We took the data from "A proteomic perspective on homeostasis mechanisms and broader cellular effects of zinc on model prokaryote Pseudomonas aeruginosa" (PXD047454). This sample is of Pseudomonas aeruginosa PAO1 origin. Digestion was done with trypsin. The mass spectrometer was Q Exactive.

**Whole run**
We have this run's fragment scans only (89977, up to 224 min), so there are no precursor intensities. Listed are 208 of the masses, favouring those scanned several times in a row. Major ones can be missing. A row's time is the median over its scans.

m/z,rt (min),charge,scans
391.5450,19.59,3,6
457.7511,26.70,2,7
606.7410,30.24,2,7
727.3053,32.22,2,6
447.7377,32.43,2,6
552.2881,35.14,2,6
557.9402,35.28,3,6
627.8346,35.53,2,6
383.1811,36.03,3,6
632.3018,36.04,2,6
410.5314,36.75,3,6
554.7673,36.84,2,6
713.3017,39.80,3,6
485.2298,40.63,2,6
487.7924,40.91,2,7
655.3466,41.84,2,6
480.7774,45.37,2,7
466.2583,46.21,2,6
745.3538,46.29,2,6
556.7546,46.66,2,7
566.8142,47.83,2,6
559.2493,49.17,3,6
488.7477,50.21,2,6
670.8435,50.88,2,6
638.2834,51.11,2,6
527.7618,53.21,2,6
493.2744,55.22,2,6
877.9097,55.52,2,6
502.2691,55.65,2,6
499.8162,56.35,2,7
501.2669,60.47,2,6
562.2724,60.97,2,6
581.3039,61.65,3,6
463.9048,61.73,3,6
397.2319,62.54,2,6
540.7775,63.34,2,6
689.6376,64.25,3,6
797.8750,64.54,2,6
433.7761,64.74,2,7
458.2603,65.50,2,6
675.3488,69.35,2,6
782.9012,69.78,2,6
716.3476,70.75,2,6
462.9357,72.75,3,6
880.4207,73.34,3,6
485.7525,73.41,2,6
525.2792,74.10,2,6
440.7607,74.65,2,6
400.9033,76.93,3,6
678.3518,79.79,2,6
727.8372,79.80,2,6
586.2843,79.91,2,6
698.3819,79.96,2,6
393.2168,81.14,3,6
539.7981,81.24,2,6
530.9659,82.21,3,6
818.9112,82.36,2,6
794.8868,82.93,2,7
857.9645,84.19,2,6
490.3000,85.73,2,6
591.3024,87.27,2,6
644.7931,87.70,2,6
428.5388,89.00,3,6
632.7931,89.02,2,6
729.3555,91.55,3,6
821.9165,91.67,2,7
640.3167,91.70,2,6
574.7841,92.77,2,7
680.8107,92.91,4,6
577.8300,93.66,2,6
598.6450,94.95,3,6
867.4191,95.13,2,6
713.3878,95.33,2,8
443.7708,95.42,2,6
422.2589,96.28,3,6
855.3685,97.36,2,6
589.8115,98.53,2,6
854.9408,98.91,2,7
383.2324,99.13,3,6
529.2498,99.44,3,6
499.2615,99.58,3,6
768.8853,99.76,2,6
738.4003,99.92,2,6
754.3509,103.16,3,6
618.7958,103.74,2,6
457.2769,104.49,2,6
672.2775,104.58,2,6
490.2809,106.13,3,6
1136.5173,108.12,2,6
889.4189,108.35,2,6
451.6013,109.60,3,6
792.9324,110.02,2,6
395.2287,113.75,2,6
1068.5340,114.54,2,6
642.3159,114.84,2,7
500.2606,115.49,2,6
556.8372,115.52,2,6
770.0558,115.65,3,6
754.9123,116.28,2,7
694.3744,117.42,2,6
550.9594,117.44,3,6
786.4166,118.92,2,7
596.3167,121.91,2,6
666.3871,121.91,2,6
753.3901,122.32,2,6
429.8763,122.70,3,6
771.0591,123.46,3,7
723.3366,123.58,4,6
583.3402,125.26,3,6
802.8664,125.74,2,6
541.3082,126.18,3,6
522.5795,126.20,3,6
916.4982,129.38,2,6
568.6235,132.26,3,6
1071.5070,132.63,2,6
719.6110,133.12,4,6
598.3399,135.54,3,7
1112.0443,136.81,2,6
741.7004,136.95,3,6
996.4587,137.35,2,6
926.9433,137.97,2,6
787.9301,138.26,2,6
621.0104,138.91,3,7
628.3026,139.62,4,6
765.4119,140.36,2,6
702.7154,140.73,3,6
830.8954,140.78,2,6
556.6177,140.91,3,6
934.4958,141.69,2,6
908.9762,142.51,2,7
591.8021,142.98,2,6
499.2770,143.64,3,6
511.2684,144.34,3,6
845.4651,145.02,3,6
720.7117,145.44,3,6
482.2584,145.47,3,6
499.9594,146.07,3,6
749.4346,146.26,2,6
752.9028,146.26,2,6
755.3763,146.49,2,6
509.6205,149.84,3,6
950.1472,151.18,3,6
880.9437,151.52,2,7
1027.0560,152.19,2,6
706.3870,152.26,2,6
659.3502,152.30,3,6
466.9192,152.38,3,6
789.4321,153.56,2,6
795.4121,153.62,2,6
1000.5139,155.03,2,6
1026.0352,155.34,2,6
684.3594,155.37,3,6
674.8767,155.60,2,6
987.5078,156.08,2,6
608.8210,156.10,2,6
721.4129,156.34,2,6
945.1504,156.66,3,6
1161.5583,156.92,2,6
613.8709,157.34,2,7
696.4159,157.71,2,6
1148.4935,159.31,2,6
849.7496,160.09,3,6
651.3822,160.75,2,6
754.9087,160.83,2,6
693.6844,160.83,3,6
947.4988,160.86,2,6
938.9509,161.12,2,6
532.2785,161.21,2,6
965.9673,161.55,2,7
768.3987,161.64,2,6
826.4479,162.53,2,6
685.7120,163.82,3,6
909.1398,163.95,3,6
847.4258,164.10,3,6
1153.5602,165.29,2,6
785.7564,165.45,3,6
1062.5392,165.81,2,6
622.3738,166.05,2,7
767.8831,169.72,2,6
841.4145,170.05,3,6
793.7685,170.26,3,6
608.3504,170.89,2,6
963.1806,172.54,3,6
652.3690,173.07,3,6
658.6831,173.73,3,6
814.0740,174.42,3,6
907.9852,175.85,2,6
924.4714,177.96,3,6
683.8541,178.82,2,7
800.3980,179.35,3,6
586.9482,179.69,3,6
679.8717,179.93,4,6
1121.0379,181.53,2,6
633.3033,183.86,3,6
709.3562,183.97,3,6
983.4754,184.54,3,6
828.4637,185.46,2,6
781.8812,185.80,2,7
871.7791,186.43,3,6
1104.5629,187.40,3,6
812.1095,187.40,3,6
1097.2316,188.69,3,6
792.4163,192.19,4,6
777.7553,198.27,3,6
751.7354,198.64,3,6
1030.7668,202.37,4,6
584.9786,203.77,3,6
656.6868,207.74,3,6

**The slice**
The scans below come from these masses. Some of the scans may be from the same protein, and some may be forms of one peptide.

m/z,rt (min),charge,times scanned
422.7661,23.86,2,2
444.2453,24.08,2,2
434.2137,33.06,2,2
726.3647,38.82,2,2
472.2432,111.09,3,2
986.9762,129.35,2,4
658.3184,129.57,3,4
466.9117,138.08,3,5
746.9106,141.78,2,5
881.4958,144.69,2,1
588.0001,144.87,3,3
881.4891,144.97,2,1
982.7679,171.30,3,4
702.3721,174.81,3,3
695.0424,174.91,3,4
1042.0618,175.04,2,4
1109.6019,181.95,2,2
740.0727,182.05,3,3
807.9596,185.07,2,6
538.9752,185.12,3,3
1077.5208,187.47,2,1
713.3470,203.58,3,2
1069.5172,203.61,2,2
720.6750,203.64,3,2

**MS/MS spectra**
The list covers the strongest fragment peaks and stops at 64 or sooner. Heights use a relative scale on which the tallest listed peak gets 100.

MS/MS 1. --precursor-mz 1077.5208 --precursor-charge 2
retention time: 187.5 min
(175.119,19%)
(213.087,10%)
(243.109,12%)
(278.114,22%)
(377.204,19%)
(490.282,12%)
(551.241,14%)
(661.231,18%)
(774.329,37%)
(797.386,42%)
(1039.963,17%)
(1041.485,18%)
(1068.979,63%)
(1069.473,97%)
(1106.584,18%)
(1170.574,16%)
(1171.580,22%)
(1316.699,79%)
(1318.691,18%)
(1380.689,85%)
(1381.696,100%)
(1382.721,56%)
Assigned peaks:
377.204	y3
490.282	y4
1170.574	y10
1380.689	y12
661.231	b6
774.329	b7
1041.485	b10
1171.580	y10 isotope
1381.696	y12 isotope
Proposed sequence: DSESQNLPIGELM[+15.9949]SFITEK
Confidence in the match: highly likely, 90%
From: Proline--tRNA ligase (proS, Q9I502)

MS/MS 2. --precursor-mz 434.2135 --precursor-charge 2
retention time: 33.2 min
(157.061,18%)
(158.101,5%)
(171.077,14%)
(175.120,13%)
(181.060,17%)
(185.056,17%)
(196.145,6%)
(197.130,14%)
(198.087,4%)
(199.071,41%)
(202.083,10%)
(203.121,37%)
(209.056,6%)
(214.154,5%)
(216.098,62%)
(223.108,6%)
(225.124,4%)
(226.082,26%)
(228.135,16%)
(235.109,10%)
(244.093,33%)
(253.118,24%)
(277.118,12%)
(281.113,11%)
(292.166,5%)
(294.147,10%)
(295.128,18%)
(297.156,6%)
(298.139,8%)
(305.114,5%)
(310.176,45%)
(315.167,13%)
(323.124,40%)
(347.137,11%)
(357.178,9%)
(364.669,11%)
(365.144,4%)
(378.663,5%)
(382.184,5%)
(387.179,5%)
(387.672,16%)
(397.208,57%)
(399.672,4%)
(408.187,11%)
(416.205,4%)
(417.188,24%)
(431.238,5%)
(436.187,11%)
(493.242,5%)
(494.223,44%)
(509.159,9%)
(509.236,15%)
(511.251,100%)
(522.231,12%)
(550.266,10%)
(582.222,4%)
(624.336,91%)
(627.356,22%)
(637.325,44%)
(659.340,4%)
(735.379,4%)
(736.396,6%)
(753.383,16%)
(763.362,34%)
Assigned peaks:
310.176	y2
397.208	y3
511.251	y4
624.336	y5
753.383	y6
244.093	b2
357.178	b3
292.166	y2-H2O
493.242	y4-H2O
494.223	y4-NH3
226.082	b2-H2O
216.098	a2
202.083	int NS
228.135	int LN
297.156	int LNS-H2O
315.167	int LNS
347.137	int NSY-H2O
365.144	int NSY
Proposed sequence: NELNSYK
Confidence in the match: almost certain, 99%
From: Proline--tRNA ligase (proS, Q9I502)

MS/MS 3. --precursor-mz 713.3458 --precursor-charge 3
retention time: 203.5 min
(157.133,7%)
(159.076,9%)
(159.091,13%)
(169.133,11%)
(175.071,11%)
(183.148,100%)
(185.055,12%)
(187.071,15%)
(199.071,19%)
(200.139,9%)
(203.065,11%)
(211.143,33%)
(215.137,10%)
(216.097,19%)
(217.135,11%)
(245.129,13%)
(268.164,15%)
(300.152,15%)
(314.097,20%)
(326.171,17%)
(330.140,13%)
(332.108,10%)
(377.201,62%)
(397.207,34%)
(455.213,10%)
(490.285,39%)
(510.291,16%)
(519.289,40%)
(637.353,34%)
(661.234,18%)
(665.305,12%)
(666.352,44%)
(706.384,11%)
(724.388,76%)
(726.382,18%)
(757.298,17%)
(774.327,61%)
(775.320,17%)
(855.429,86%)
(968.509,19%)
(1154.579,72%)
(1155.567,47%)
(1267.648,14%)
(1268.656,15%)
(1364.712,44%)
Relative to scan 1, this peptide measures about 16.01 Da lighter. The peaks in common include scan 1's b6, b7, y3 and y4. Shifted by that mass: scan 1's y10 to 1154.579.
Assigned peaks:
377.201	y3
490.285	y4
637.353	y5
724.388	y6
855.429	y7
968.509	y8
1154.579	y10
1267.648	y11
1364.712	y12
203.065	b2
332.108	b3
661.234	b6
774.327	b7
706.384	y6-H2O
185.055	b2-H2O
314.097	b3-H2O
757.298	b7-NH3
175.071	a2
159.076	int GE-CO
183.148	int LP-CO
187.071	int GE
211.143	int LP
215.137	int IT
216.097	int SQ
217.135	int LM-CO
245.129	int LM
268.164	int PIG
300.152	int IGE
330.140	int SQN
397.207	int PIGE
510.291	int PIGEL
1268.656	y11 isotope
Proposed sequence: DSESQNLPIGELMSFITEK
Confidence in the match: almost certain, 99%
From: Proline--tRNA ligase (proS, Q9I502)

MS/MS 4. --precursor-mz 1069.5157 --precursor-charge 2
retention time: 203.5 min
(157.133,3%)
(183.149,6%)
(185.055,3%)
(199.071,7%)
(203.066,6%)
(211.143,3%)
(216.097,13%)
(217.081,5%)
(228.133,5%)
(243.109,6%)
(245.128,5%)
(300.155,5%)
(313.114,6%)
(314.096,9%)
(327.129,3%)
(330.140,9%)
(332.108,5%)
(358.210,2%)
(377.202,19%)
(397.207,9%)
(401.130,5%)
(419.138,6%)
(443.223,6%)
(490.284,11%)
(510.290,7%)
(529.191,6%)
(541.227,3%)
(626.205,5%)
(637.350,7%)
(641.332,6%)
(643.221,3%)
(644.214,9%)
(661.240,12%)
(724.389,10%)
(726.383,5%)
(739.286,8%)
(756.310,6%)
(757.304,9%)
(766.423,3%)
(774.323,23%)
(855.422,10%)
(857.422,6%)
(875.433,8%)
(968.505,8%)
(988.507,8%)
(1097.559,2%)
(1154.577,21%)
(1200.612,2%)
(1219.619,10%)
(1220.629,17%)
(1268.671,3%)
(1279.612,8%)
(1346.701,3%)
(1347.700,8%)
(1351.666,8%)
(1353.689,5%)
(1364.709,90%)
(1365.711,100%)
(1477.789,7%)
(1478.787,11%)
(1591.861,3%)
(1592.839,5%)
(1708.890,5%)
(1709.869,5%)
The same neutral mass as scan 3, in a different charge state and at about the same time. Shared peaks include that scan's y3, y4, y5, y6, y7, y8, y10 and y12.
Assigned peaks:
377.202	y3
490.284	y4
637.350	y5
724.389	y6
855.422	y7
968.505	y8
1097.559	y9
1154.577	y10
1364.709	y12
1477.789	y13
1591.861	y14
203.066	b2
332.108	b3
419.138	b4
661.240	b6
774.323	b7
1346.701	y12-H2O
1347.700	y12-NH3
185.055	b2-H2O
314.096	b3-H2O
401.130	b4-H2O
529.191	b5-H2O
643.221	b6-H2O
644.214	b6-NH3
756.310	b7-H2O
757.304	b7-NH3
183.149	int LP-CO
199.071	int SE-H2O
211.143	int LP
216.097	int SQ
217.081	int SE
228.133	int NL
243.109	int QN
300.155	int IGE
330.140	int SQN
397.207	int PIGE
443.223	int SQNL
510.290	int PIGEL
641.332	int PIGELM
1365.711	y12 isotope
1478.787	y13 isotope
Proposed sequence: DSESQNLPIGELMSFITEK
Confidence in the match: almost certain, 99%
From: Proline--tRNA ligase (proS, Q9I502)

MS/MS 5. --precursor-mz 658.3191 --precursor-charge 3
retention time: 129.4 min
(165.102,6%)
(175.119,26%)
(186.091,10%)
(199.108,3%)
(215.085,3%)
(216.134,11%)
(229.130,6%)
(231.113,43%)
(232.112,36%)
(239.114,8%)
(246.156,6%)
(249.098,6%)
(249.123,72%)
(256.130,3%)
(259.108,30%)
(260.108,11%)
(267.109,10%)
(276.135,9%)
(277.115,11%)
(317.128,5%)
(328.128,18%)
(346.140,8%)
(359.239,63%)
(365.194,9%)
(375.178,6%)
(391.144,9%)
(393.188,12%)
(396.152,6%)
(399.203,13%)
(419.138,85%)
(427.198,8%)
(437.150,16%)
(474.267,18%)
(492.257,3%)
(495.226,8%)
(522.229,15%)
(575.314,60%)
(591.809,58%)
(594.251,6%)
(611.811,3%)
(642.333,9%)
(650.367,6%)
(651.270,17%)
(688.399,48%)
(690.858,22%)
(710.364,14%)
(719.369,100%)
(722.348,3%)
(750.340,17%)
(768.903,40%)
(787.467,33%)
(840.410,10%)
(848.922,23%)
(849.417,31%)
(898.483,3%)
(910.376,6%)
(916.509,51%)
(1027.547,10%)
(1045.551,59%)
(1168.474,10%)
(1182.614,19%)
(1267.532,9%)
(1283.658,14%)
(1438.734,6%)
Assigned peaks:
175.119	y1
246.156	y2
359.239	y3
474.267	y4
575.314	y5
688.399	y6
787.467	y7
916.509	y8
1045.551	y9
1182.614	y10
591.809	y10++
1283.658	y11
642.333	y11++
690.858	y12++
719.369	y13++
768.903	y14++
848.922	y15++
277.115	b2
437.150	b3
750.340	b13++
229.130	y2-NH3
1027.547	y9-H2O
710.364	y13-H2O++
840.410	y15-NH3++
259.108	b2-H2O
419.138	b3-H2O
1168.474	b10-H2O
1267.532	b11-H2O
249.123	a2
199.108	int PT
232.112	int C[+57.0215]V-CO
239.114	int TH
249.098	int HE-H2O
256.130	int GPT
260.108	int C[+57.0215]V
267.109	int HE
317.128	int C[+57.0215]VG
393.188	int GPTH
396.152	int HEE
594.251	int PTHEE
849.417	y15++ isotope
Proposed sequence: EFC[+57.0215]VGPTHEEVITDLAR
Confidence in the match: almost certain, 99%
From: Proline--tRNA ligase (proS, Q9I502)

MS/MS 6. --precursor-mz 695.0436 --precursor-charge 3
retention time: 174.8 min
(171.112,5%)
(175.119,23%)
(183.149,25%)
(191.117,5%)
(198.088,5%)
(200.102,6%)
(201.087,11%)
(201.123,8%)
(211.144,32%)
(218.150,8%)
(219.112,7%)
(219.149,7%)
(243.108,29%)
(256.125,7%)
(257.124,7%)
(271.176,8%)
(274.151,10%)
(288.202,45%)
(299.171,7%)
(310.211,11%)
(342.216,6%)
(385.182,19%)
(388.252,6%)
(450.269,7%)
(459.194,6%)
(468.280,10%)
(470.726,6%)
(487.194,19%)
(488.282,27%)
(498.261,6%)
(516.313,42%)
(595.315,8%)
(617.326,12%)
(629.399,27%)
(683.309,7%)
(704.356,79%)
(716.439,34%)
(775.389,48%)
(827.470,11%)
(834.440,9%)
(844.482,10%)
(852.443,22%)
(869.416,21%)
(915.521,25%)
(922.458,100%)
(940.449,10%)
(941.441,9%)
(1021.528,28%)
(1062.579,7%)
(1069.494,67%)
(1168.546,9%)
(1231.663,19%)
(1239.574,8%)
Assigned peaks:
175.119	y1
288.202	y2
488.282	y4
617.326	y5
704.356	y6
775.389	y7
922.458	y8
1021.528	y9
1231.663	y11
257.124	b3
385.182	b4
595.315	b6
1062.579	b11
271.176	y2-NH3
834.440	b9-H2O
171.112	int VA
183.149	int PL-CO
191.117	int FA-CO
201.087	int EA
211.144	int PL
219.112	int FA
243.108	int NQ
310.211	int PLV
468.280	int PLVAS
Proposed sequence: AANQPLVASPLVFASEAEIR
Confidence in the match: almost certain, 99%
From: Proline--tRNA ligase (proS, Q9I502)
Probable second peptide in the scan: SFDHPVSVAEVAQSIGAGLAK (3+), giving y2 218.150, y4 388.252, b4 487.194, y6 516.313, y7 629.399, b6 683.309, y9 844.482, b8 869.416, y10 915.521, b9 940.449, b10 1069.494

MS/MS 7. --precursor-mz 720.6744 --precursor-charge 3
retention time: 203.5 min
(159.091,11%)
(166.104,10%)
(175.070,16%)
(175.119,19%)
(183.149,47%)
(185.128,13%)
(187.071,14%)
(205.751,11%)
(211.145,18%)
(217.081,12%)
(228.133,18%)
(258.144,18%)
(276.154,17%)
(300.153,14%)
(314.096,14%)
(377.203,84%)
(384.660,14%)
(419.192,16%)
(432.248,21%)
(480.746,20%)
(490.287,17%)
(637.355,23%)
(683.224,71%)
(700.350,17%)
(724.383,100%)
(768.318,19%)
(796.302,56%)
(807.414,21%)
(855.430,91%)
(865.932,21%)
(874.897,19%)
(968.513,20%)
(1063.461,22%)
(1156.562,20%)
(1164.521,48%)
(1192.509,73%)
Against scan 4, the neutral mass is about 21.98 Da heavier. Shared peaks include scan 4's y3, y4, y5, y6, y7 and y8. Shifted by that mass: that scan's b6 to 683.224, b7 to 796.302.
Assigned peaks:
276.154	y2
377.203	y3
490.287	y4
637.355	y5
724.383	y6
855.430	y7
968.513	y8
683.224	b6
796.302	b7
1063.461	b10
1192.509	b11
258.144	y2-H2O
768.318	a7
1164.521	a11
183.149	int LP-CO
187.071	int GE
211.145	int LP
217.081	int SE
228.133	int NL
300.153	int IGE
Proposed sequence: DSESQNLPIGELMSFITEK with a sodium ion in place of a proton (+21.982 Da) (unlocalised)
Confidence in the match: highly likely, 90%
From: Proline--tRNA ligase (proS, Q9I502)

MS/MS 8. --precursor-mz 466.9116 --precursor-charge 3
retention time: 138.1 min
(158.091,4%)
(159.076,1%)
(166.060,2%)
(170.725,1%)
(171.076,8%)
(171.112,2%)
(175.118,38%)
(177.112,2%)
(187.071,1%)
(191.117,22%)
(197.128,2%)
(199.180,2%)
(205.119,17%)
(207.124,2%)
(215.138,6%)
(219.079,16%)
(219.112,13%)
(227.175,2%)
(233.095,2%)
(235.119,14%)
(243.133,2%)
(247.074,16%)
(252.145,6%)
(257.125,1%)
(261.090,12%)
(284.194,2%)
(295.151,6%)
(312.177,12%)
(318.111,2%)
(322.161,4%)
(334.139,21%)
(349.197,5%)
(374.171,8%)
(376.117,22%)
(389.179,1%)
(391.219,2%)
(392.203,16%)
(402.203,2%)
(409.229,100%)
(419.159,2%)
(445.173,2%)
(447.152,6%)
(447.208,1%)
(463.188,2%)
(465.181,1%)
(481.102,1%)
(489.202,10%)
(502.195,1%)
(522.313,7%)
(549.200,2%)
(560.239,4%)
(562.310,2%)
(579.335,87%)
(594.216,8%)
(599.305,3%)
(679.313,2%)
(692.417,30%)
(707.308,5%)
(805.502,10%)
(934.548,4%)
Assigned peaks:
175.118	y1
312.177	y2
409.229	y3
205.119	y3++
522.313	y4
579.335	y5
692.417	y6
805.502	y7
934.548	y8
219.112	b2
334.139	b3
465.181	b4
594.216	b5
707.308	b6
158.091	y1-NH3
295.151	y2-NH3
391.219	y3-H2O
392.203	y3-NH3
562.310	y5-NH3
191.117	a2
679.313	a6
159.076	int AD-CO
171.112	int IG
187.071	int AD
199.180	int LI-CO
207.124	int PH-CO
215.138	int EL-CO
219.079	int DM-CO
227.175	int LI
233.095	int ME-CO
235.119	int PH
243.133	int EL
247.074	int DM
261.090	int ME
284.194	int LIG
318.111	int ADM
374.171	int MEL
376.117	int DME
447.152	int ADME
489.202	int DMEL
Proposed sequence: FADMELIGIPHR
Confidence in the match: about even, 50%
Also possible: FADMELLGIPHR, about even, 50%
The I/L forms fit the peaks equally well.
From: Proline--tRNA ligase (proS, Q9I502)

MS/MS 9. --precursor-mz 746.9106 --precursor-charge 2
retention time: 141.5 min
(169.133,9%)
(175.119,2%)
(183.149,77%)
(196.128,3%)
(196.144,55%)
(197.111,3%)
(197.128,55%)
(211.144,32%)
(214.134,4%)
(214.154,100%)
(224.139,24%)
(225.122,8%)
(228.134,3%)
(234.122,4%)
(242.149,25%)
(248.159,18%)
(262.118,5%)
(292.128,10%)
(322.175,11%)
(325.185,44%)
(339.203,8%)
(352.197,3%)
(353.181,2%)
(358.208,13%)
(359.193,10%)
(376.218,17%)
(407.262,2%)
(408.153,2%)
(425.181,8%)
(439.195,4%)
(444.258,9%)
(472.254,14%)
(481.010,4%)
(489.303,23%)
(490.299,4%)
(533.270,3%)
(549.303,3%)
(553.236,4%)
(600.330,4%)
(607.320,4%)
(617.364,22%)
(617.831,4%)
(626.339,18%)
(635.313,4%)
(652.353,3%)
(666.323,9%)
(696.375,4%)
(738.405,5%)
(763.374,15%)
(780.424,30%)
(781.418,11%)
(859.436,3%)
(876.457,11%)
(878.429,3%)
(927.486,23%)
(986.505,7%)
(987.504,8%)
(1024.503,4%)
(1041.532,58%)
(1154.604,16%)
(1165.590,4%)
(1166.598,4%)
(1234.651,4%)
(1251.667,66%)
Assigned peaks:
248.159	y2
376.218	y3
489.303	y4
617.364	y5
780.424	y6
927.486	y7
1041.532	y8
1154.604	y9
1251.667	y10
626.339	y10++
242.149	b2
339.203	b3
876.457	b7
358.208	y3-H2O
359.193	y3-NH3
600.330	y5-NH3
1024.503	y8-NH3
1234.651	y10-NH3
617.831	y10-NH3++
224.139	b2-H2O
225.122	b2-NH3
322.175	b3-NH3
549.303	b5-NH3
696.375	b6-NH3
859.436	b7-NH3
986.505	b8-H2O
214.154	a2
738.405	precursor-NH3++
183.149	int LP-CO
211.144	int LP
228.134	int IN
234.122	int NF-CO
262.118	int NF
292.128	int YQ
325.185	int PIN
425.181	int NFY
439.195	int FYQ
472.254	int PINF
533.270	int YQIQ
553.236	int NFYQ
635.313	int PINFY
763.374	int PINFYQ
987.504	b8-H2O isotope
Proposed sequence: QLPINFYQIQTK
Confidence in the match: almost certain, 99%
From: Proline--tRNA ligase (proS, Q9I502)

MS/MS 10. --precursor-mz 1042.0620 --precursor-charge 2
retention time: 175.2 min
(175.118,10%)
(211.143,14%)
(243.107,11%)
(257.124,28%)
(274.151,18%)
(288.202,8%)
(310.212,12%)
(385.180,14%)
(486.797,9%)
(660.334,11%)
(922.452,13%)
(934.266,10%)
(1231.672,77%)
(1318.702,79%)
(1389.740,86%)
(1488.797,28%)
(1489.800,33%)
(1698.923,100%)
Same neutral mass as scan 6, at another charge and at about the same time. Recurring here: that scan's b3, b4, y1, y2, y8 and y11.
Assigned peaks:
175.118	y1
288.202	y2
922.452	y8
1231.672	y11
1318.702	y12
1389.740	y13
1488.797	y14
1698.923	y16
257.124	b3
385.180	b4
211.143	int PL
243.107	int NQ
310.212	int PLV
1489.800	y14 isotope
Proposed sequence: AANQPLVASPLVFASEAEIR
Confidence in the match: highly likely, 90%
From: Proline--tRNA ligase (proS, Q9I502)

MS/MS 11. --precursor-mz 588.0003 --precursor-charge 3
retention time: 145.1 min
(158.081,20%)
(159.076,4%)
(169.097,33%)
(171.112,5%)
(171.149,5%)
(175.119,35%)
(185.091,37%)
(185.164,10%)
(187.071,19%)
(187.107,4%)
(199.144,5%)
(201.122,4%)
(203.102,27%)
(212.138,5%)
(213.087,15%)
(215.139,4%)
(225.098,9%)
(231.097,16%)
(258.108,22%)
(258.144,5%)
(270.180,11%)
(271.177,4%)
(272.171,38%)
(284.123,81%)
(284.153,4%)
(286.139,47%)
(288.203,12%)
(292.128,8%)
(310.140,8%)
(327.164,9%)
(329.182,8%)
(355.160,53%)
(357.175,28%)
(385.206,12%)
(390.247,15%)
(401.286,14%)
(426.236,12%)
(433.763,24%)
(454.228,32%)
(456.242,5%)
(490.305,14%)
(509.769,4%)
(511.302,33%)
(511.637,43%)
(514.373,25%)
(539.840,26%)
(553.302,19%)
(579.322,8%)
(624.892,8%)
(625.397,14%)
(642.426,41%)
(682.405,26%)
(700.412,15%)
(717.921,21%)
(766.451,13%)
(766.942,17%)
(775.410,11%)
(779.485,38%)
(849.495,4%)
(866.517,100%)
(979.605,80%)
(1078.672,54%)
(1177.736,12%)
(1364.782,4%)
Assigned peaks:
175.119	y1
288.203	y2
401.286	y3
514.373	y4
642.426	y5
779.485	y6
390.247	y6++
866.517	y7
433.763	y7++
979.605	y8
490.305	y8++
1078.672	y9
539.840	y9++
1177.736	y10
624.892	y11++
682.405	y12++
717.921	y13++
766.451	y14++
511.302	y14+++
231.097	b2
271.177	y2-NH3
625.397	y5-NH3
849.495	y7-NH3
213.087	b2-H2O
310.140	b3-H2O
203.102	a2
159.076	int AD-CO
169.097	int PA
171.112	int AV
171.149	int VV-CO
187.071	int AD
199.144	int VV
201.122	int IS
225.098	int SH
258.108	int ADA
270.180	int AVV
284.123	int PAD
286.139	int DAV
355.160	int PADA
357.175	int ADAV
385.206	int DAVV
454.228	int PADAV
511.637	y14+++ isotope
Proposed sequence: ETPADAVVISHQLLLR
Confidence in the match: almost certain, 99%
From: Proline--tRNA ligase (proS, Q9I502)

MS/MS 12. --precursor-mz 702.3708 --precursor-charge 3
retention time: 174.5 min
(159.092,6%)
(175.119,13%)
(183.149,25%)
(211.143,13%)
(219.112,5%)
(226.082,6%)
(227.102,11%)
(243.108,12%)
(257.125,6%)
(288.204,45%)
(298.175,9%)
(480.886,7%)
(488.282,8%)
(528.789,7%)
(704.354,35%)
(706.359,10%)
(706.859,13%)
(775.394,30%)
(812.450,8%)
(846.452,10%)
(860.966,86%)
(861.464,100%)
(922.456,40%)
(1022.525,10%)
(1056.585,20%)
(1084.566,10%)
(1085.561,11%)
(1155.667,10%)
Assigned peaks: -
Proposed sequence: no peptide assigned

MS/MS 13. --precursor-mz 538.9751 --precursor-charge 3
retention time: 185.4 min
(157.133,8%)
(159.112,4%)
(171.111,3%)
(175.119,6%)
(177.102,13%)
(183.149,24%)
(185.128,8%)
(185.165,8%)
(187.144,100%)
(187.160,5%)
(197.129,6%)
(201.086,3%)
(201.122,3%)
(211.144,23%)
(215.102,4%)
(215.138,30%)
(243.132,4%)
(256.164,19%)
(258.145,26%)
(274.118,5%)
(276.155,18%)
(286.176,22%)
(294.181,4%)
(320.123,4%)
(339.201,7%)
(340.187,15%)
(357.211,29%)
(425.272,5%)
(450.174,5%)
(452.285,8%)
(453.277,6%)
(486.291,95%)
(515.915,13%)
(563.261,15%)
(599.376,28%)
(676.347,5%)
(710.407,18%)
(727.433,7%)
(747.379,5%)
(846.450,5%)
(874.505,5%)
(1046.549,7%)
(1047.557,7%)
Assigned peaks:
276.155	y2
486.291	y4
599.376	y5
727.433	y6
874.505	y7
1046.549	y9
215.138	b2
286.176	b3
357.211	b4
258.145	y2-H2O
710.407	y6-NH3
197.129	b2-H2O
339.201	b4-H2O
452.285	b5-H2O
187.144	a2
157.133	int IA-CO
183.149	int LP-CO
185.128	int IA
211.144	int LP
215.102	int VD
243.132	int IE
256.164	int IAA
320.123	int DGF
340.187	int PIE
1047.557	y9 isotope
Proposed sequence: TIAALVDGFQLPIEK
Confidence in the match: almost certain, 99%
From: Proline--tRNA ligase (proS, Q9I502)

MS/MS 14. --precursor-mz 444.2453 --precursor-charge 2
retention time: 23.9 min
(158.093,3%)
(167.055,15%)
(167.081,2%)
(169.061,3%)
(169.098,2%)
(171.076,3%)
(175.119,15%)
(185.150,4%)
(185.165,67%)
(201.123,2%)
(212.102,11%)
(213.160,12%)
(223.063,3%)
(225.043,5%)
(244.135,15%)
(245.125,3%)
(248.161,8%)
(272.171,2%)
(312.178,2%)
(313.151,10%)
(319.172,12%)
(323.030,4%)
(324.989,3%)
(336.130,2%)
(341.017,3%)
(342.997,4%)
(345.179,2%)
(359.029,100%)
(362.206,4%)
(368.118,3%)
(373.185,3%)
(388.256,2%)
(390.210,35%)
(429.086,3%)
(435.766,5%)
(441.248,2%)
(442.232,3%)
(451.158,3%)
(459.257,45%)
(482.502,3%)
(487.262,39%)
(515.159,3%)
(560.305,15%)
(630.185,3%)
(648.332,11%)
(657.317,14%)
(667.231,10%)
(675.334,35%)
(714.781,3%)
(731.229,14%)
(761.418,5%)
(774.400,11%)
Assigned peaks:
248.161	y2
362.206	y3
459.257	y4
560.305	y5
675.334	y6
774.400	y7
213.160	b2
345.179	y3-NH3
441.248	y4-H2O
442.232	y4-NH3
657.317	y6-H2O
185.165	a2
313.151	int TPN
Proposed sequence: LVDTPNTK
Confidence in the match: almost certain, 99%
From: Proline--tRNA ligase (proS, Q9I502)

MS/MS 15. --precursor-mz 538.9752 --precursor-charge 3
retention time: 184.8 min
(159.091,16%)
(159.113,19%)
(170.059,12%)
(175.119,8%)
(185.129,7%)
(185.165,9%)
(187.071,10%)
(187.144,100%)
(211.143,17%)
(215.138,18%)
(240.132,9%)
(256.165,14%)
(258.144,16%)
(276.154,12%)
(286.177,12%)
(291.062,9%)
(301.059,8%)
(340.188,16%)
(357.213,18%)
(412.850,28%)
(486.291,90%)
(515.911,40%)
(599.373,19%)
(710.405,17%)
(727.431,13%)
Same precursor as scan 13. Recurring here: scan 13's b2, b3, b4, y2, y4, y5 and y6.
Assigned peaks:
276.154	y2
486.291	y4
599.373	y5
727.431	y6
215.138	b2
286.177	b3
357.213	b4
258.144	y2-H2O
710.405	y6-NH3
187.144	a2
185.129	int IA
211.143	int LP
256.165	int IAA
Proposed sequence: TIAALVDGFQLPIEK
Confidence in the match: almost certain, 99%
From: Proline--tRNA ligase (proS, Q9I502)

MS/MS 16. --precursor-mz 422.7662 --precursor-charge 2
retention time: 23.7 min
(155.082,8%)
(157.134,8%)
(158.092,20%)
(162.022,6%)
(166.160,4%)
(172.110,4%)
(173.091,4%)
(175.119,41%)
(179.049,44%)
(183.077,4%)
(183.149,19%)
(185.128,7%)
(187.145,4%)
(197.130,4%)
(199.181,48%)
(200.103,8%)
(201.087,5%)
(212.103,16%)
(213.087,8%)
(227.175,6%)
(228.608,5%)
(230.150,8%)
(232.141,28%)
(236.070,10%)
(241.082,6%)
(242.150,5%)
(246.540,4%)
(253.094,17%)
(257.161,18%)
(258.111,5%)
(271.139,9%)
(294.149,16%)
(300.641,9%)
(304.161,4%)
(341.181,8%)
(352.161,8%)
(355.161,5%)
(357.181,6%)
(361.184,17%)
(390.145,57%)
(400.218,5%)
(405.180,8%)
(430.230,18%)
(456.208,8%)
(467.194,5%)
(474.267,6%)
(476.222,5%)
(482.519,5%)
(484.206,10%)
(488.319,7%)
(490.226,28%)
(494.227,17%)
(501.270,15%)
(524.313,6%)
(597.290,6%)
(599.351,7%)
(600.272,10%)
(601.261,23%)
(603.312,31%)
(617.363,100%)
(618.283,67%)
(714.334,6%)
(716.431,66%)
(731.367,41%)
Assigned peaks:
175.119	y1
488.319	y4
617.363	y5
716.431	y6
158.092	y1-NH3
257.161	y2-NH3
599.351	y5-H2O
Proposed sequence: KVETIVR
Confidence in the match: highly likely, 95%
From: Proline--tRNA ligase (proS, Q9I502)

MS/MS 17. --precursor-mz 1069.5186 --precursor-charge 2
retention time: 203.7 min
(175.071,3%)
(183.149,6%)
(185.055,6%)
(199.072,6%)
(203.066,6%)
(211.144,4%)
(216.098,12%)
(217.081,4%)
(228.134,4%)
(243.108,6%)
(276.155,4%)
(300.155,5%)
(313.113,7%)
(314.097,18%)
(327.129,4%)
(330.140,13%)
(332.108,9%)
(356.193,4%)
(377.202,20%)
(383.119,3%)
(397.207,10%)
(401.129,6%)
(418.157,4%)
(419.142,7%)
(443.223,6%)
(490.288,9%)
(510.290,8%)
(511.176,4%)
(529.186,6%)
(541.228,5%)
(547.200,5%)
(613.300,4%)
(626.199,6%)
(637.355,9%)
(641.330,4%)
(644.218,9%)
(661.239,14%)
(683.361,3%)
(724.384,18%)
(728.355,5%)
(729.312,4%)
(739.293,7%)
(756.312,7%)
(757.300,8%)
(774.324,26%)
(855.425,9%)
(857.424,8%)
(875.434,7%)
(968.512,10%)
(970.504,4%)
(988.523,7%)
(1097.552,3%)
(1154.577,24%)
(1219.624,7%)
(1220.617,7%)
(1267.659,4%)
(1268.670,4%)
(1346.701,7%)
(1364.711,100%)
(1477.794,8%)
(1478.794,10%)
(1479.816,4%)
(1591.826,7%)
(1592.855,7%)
Same precursor as scan 4 and at about the same time. The peaks in common include scan 4's y6, y7, y8, y9, y10, y12, y13 and y14.
Assigned peaks:
276.155	y2
377.202	y3
490.288	y4
637.355	y5
724.384	y6
855.425	y7
968.512	y8
1097.552	y9
1154.577	y10
1267.659	y11
1364.711	y12
1477.794	y13
1591.826	y14
203.066	b2
332.108	b3
419.142	b4
547.200	b5
661.239	b6
774.324	b7
1346.701	y12-H2O
185.055	b2-H2O
314.097	b3-H2O
401.129	b4-H2O
529.186	b5-H2O
644.218	b6-NH3
756.312	b7-H2O
757.300	b7-NH3
175.071	a2
183.149	int LP-CO
199.072	int SE-H2O
211.144	int LP
216.098	int SQ
217.081	int SE
228.134	int NL
243.108	int QN
300.155	int IGE
330.140	int SQN
356.193	int QNL
397.207	int PIGE
443.223	int SQNL
510.290	int PIGEL
641.330	int PIGELM
1268.670	y11 isotope
1478.794	y13 isotope
Proposed sequence: DSESQNLPIGELMSFITEK
Confidence in the match: almost certain, 99%
From: Proline--tRNA ligase (proS, Q9I502)

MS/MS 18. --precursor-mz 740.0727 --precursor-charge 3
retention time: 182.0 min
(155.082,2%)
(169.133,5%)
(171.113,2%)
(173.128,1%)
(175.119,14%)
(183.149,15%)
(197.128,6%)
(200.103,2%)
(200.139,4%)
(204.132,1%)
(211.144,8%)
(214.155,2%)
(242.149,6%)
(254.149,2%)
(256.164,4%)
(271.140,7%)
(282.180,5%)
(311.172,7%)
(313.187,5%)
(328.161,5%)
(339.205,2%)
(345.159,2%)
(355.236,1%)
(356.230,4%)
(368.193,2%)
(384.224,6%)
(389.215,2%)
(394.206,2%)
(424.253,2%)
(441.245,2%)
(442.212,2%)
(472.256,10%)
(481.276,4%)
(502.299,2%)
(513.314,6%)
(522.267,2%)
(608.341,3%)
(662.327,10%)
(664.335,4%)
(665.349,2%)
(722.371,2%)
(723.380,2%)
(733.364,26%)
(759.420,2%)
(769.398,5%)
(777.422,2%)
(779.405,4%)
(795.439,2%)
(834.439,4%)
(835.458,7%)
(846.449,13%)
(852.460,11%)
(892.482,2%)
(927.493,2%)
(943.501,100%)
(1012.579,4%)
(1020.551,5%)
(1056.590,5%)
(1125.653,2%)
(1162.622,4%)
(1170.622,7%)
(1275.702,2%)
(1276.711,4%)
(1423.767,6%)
Assigned peaks:
175.119	y1
389.215	y3
502.299	y4
662.327	y5
733.364	y6
846.449	y7
943.501	y8
472.256	y8++
1056.590	y9
1170.622	y10
1423.767	y13
256.164	b3
313.187	b4
384.224	b5
441.245	b6
795.439	b10
852.460	b11
1162.622	b14
1275.702	b15
664.335	b9-H2O
777.422	b10-H2O
834.439	b11-H2O
356.230	a5
155.082	int GP
169.133	int PV-CO
171.113	int IG
183.149	int LP-CO
197.128	int PV
211.144	int LP
242.149	int AIG
254.149	int GPV
282.180	int PIA
311.172	int PVN
345.159	int IAC[+57.0215]
368.193	int GPVN
424.253	int PVNL
442.212	int PIAC[+57.0215]
Proposed sequence: AAIGAGPGSLGPVNLPIAC[+57.0215]IVDR
Confidence in the match: almost certain, 99%
From: Proline--tRNA ligase (proS, Q9I502)

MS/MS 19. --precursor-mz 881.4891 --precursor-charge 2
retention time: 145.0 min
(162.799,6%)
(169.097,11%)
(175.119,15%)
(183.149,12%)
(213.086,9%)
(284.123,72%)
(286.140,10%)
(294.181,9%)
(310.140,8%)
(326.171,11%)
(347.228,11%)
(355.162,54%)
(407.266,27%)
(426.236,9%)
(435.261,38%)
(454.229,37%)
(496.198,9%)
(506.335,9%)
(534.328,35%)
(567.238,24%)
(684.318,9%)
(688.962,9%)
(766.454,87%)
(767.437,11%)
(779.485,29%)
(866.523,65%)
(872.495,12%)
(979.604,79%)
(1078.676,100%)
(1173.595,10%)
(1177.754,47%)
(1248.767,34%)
Same neutral mass as scan 11, at another charge and at about the same time. Recurring here: scan 11's y1, y6, y7, y8, y9, y10 and y14++.
Assigned peaks:
175.119	y1
779.485	y6
866.523	y7
979.604	y8
1078.676	y9
1177.754	y10
1248.767	y11
766.454	y14++
684.318	b7
213.086	b2-H2O
310.140	b3-H2O
496.198	b5-H2O
567.238	b6-H2O
872.495	precursor-H2O++
169.097	int PA
284.123	int PAD
286.140	int DAV
355.162	int PADA
454.229	int PADAV
Proposed sequence: ETPADAVVISHQLLLR
Confidence in the match: highly likely, 90%
From: Proline--tRNA ligase (proS, Q9I502)

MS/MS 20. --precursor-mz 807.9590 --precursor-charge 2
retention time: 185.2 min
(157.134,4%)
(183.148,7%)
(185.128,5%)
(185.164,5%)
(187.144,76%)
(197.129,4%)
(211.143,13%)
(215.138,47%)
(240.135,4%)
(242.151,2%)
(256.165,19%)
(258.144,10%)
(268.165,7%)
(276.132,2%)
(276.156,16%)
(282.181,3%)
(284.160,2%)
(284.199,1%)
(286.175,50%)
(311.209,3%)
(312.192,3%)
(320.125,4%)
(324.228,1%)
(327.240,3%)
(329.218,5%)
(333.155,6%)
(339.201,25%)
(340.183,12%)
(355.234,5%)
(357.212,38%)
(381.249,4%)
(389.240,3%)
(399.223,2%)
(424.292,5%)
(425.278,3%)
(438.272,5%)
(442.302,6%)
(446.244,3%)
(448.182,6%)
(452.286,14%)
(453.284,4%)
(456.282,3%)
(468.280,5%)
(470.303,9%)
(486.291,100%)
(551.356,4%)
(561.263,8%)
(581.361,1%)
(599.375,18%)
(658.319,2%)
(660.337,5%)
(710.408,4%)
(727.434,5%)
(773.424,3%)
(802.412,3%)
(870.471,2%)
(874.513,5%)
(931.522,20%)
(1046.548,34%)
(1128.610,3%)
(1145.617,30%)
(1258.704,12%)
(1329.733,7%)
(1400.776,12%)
Same neutral mass as scan 13, at another charge and at about the same time. The peaks in common include that scan's b2, b3, b4, y2, y4, y5, y6 and y9.
Assigned peaks:
276.156	y2
389.240	y3
486.291	y4
599.375	y5
727.434	y6
931.522	y8
1046.548	y9
1145.617	y10
1258.704	y11
1329.733	y12
1400.776	y13
215.138	b2
286.175	b3
357.212	b4
258.144	y2-H2O
468.280	y4-H2O
581.361	y5-H2O
710.408	y6-NH3
197.129	b2-H2O
268.165	b3-H2O
339.201	b4-H2O
452.286	b5-H2O
551.356	b6-H2O
870.471	b9-H2O
187.144	a2
329.218	a4
157.134	int IA-CO
183.148	int LP-CO
185.128	int IA
211.143	int LP
242.151	int QL
256.165	int IAA
276.132	int FQ
284.199	int ALV
320.125	int DGF
324.228	int LPI
333.155	int GFQ
355.234	int AALV
399.223	int ALVD
448.182	int DGFQ
Proposed sequence: TIAALVDGFQLPIEK
Confidence in the match: almost certain, 99%
From: Proline--tRNA ligase (proS, Q9I502)

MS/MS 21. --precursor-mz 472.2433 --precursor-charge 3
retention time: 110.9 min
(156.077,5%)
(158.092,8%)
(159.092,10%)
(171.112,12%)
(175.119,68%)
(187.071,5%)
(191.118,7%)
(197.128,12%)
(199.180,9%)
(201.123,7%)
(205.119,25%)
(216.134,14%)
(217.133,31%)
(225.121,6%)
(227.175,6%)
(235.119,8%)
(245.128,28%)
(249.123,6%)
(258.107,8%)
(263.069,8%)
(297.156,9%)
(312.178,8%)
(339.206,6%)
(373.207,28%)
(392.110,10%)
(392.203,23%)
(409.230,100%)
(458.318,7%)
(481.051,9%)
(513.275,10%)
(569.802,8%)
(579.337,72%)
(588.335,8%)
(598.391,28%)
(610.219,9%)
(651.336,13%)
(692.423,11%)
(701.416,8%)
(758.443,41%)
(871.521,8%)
Assigned peaks:
175.119	y1
312.178	y2
409.230	y3
205.119	y3++
579.337	y5
692.423	y6
610.219	b5
158.092	y1-NH3
392.203	y3-NH3
191.118	a2
171.112	int IG
187.071	int AD
199.180	int LI-CO
227.175	int LI
235.119	int PH
263.069	int DM[+15.9949]
392.110	int DM[+15.9949]E
Proposed sequence: FADM[+15.9949]ELIGIPHR
Confidence in the match: about even, 50%
Also possible: FADM[+15.9949]ELLGIPHR, about even, 50%
The I/L forms fit the peaks equally well.
From: Proline--tRNA ligase (proS, Q9I502)

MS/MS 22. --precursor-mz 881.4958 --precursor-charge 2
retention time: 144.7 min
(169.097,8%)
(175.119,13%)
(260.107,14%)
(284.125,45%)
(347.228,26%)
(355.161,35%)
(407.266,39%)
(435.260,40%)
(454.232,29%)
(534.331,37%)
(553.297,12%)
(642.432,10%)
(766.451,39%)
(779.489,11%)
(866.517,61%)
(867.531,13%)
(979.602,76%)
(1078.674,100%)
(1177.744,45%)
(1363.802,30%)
The same neutral mass as scan 11, at another charge and at about the same time. Recurring here: scan 11's y1, y5, y6, y7, y8, y9, y10 and y14++.
Assigned peaks:
175.119	y1
642.432	y5
779.489	y6
866.517	y7
979.602	y8
1078.674	y9
1177.744	y10
1363.802	y12
766.451	y14++
169.097	int PA
284.125	int PAD
355.161	int PADA
454.232	int PADAV
553.297	int PADAVV
Proposed sequence: ETPADAVVISHQLLLR
Confidence in the match: almost certain, 99%
From: Proline--tRNA ligase (proS, Q9I502)

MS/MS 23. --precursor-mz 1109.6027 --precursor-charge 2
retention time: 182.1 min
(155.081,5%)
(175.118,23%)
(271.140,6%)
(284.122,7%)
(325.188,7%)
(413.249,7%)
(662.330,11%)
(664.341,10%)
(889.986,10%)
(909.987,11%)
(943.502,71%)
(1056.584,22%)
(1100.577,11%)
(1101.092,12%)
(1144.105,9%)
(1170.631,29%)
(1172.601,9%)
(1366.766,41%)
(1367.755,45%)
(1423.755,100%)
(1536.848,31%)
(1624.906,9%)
The same neutral mass as scan 18, at another charge and at about the same time. Recurring here: scan 18's y1, y5, y8, y9, y10 and y13.
Assigned peaks:
175.118	y1
662.330	y5
943.502	y8
1056.584	y9
1170.631	y10
1366.766	y12
1423.755	y13
1536.848	y14
664.341	b9-H2O
1101.092	precursor-NH3++
155.081	int GP
325.188	int NLP
Proposed sequence: AAIGAGPGSLGPVNLPIAC[+57.0215]IVDR
Confidence in the match: highly likely, 90%
From: Proline--tRNA ligase (proS, Q9I502)

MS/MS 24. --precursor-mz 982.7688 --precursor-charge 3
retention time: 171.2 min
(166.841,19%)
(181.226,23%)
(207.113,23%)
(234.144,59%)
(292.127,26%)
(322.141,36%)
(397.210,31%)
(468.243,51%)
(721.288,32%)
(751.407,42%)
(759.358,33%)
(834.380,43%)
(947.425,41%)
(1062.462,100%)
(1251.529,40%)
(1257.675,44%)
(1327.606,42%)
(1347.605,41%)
Assigned peaks:
234.144	y2
397.210	y3
468.243	y4
759.358	y6
947.425	y8
1062.462	y9
721.288	b6
834.380	b7
1251.529	b11
1347.605	b12-NH3
322.141	a3
292.127	int YQ
Proposed sequence: DAYSFHLSQDSLQQTYDGMYQAYSK
Confidence in the match: highly likely, 90%
From: Proline--tRNA ligase (proS, Q9I502)

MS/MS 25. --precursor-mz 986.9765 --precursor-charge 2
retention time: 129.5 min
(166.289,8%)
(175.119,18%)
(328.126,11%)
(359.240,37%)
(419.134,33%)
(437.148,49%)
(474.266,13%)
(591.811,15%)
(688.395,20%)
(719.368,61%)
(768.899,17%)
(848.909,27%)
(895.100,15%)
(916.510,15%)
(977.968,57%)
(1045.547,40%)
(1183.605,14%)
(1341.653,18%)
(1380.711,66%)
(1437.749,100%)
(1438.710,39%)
The same neutral mass as scan 5, in a different charge state and at about the same time. Recurring here: scan 5's y4, y6, y8, y9, y10++, y13++, y14++ and y15++.
Assigned peaks:
175.119	y1
359.240	y3
474.266	y4
688.395	y6
916.510	y8
1045.547	y9
591.811	y10++
1380.711	y12
1437.749	y13
719.368	y13++
768.899	y14++
848.909	y15++
437.148	b3
419.134	b3-H2O
977.968	precursor-H2O++
Proposed sequence: EFC[+57.0215]VGPTHEEVITDLAR
Confidence in the match: almost certain, 99%
From: Proline--tRNA ligase (proS, Q9I502)

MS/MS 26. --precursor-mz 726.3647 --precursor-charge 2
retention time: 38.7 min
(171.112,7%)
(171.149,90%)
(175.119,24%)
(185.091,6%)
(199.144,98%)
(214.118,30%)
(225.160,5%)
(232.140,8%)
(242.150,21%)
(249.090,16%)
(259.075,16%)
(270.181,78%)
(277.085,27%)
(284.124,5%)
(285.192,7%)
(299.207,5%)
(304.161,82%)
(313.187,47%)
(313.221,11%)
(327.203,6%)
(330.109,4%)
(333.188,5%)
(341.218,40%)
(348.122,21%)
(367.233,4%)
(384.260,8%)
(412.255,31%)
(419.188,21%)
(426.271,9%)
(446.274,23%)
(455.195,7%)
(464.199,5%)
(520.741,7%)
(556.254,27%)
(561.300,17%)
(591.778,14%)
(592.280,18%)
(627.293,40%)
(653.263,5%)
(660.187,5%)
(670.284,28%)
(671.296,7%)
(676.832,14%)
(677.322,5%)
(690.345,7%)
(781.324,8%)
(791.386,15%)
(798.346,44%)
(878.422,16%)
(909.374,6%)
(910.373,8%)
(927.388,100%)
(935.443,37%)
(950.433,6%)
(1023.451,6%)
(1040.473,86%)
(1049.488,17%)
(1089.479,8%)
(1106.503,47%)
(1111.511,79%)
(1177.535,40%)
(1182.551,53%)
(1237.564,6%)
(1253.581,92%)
Assigned peaks:
175.119	y1
304.161	y2
419.188	y3
556.254	y4
670.284	y5
798.346	y6
927.388	y7
464.199	y7++
1040.473	y8
520.741	y8++
1111.511	y9
1182.551	y10
591.778	y10++
1253.581	y11
627.293	y11++
676.832	y12++
199.144	b2
270.181	b3
341.218	b4
412.255	b5
653.263	y5-NH3
781.324	y6-NH3
909.374	y7-H2O
910.373	y7-NH3
455.195	y7-H2O++
1023.451	y8-NH3
171.149	a2
313.221	a4
384.260	a5
171.112	int VA
214.118	int AAA
242.150	int VAA
313.187	int VAAA
327.203	int AAAI
592.280	y10++ isotope
Proposed sequence: VVAAAIEQNHDER
Confidence in the match: almost certain, 99%
From: Proline--tRNA ligase (proS, Q9I502)
Probable second peptide in the scan: M[+15.9949]EAGNGSTEDLTGR (2+), giving y2 232.140, b2 277.085, y3 333.188, b3 348.122, y4 446.274, y5 561.300, y6 690.345, y7 791.386, y8 878.422, y9 935.443, y10 1049.488, y11 1106.503

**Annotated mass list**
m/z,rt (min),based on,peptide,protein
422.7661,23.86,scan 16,KVETIVR,proS
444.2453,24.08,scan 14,LVDTPNTK,proS
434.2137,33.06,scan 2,NELNSYK,proS
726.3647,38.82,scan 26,VVAAAIEQNHDER,proS
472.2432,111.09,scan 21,FADM[+15.9949]ELIGIPHR (I or L uncertain),proS
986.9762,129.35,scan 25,EFC[+57.0215]VGPTHEEVITDLAR,proS
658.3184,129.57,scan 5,EFC[+57.0215]VGPTHEEVITDLAR,proS
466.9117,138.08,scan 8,FADMELIGIPHR (I or L uncertain),proS
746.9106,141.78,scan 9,QLPINFYQIQTK,proS
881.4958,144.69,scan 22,ETPADAVVISHQLLLR,proS
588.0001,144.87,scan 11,ETPADAVVISHQLLLR,proS
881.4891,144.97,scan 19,ETPADAVVISHQLLLR,proS
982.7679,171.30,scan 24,DAYSFHLSQDSLQQTYDGMYQAYSK,proS
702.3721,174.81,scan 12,unlabelled,-
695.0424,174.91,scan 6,AANQPLVASPLVFASEAEIR,proS
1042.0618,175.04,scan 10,AANQPLVASPLVFASEAEIR,proS
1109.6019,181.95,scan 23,AAIGAGPGSLGPVNLPIAC[+57.0215]IVDR,proS
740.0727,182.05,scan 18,AAIGAGPGSLGPVNLPIAC[+57.0215]IVDR,proS
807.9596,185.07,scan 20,TIAALVDGFQLPIEK,proS
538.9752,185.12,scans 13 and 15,TIAALVDGFQLPIEK,proS
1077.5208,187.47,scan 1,DSESQNLPIGELM[+15.9949]SFITEK,proS
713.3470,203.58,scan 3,DSESQNLPIGELMSFITEK,proS
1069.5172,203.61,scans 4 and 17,DSESQNLPIGELMSFITEK,proS
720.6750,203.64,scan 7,DSESQNLPIGELMSFITEK + a sodium ion in place of a proton (+21.982 Da) (site open),proS

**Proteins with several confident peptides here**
- Scans 1, 2, 3, 4, 5, 6, 7, 8, 9, 10, 11, 13, 14, 15, 16, 17, 18, 19, 20, 21, 22, 23, 24, 25 and 26: 13 peptides of Proline--tRNA ligase (proS, Q9I502). These scans cover residues 13-28, 52-58, 103-138, 159-183, 254-276, 307-349, 449-461, 519-530 and 550-568 of its 571 residues.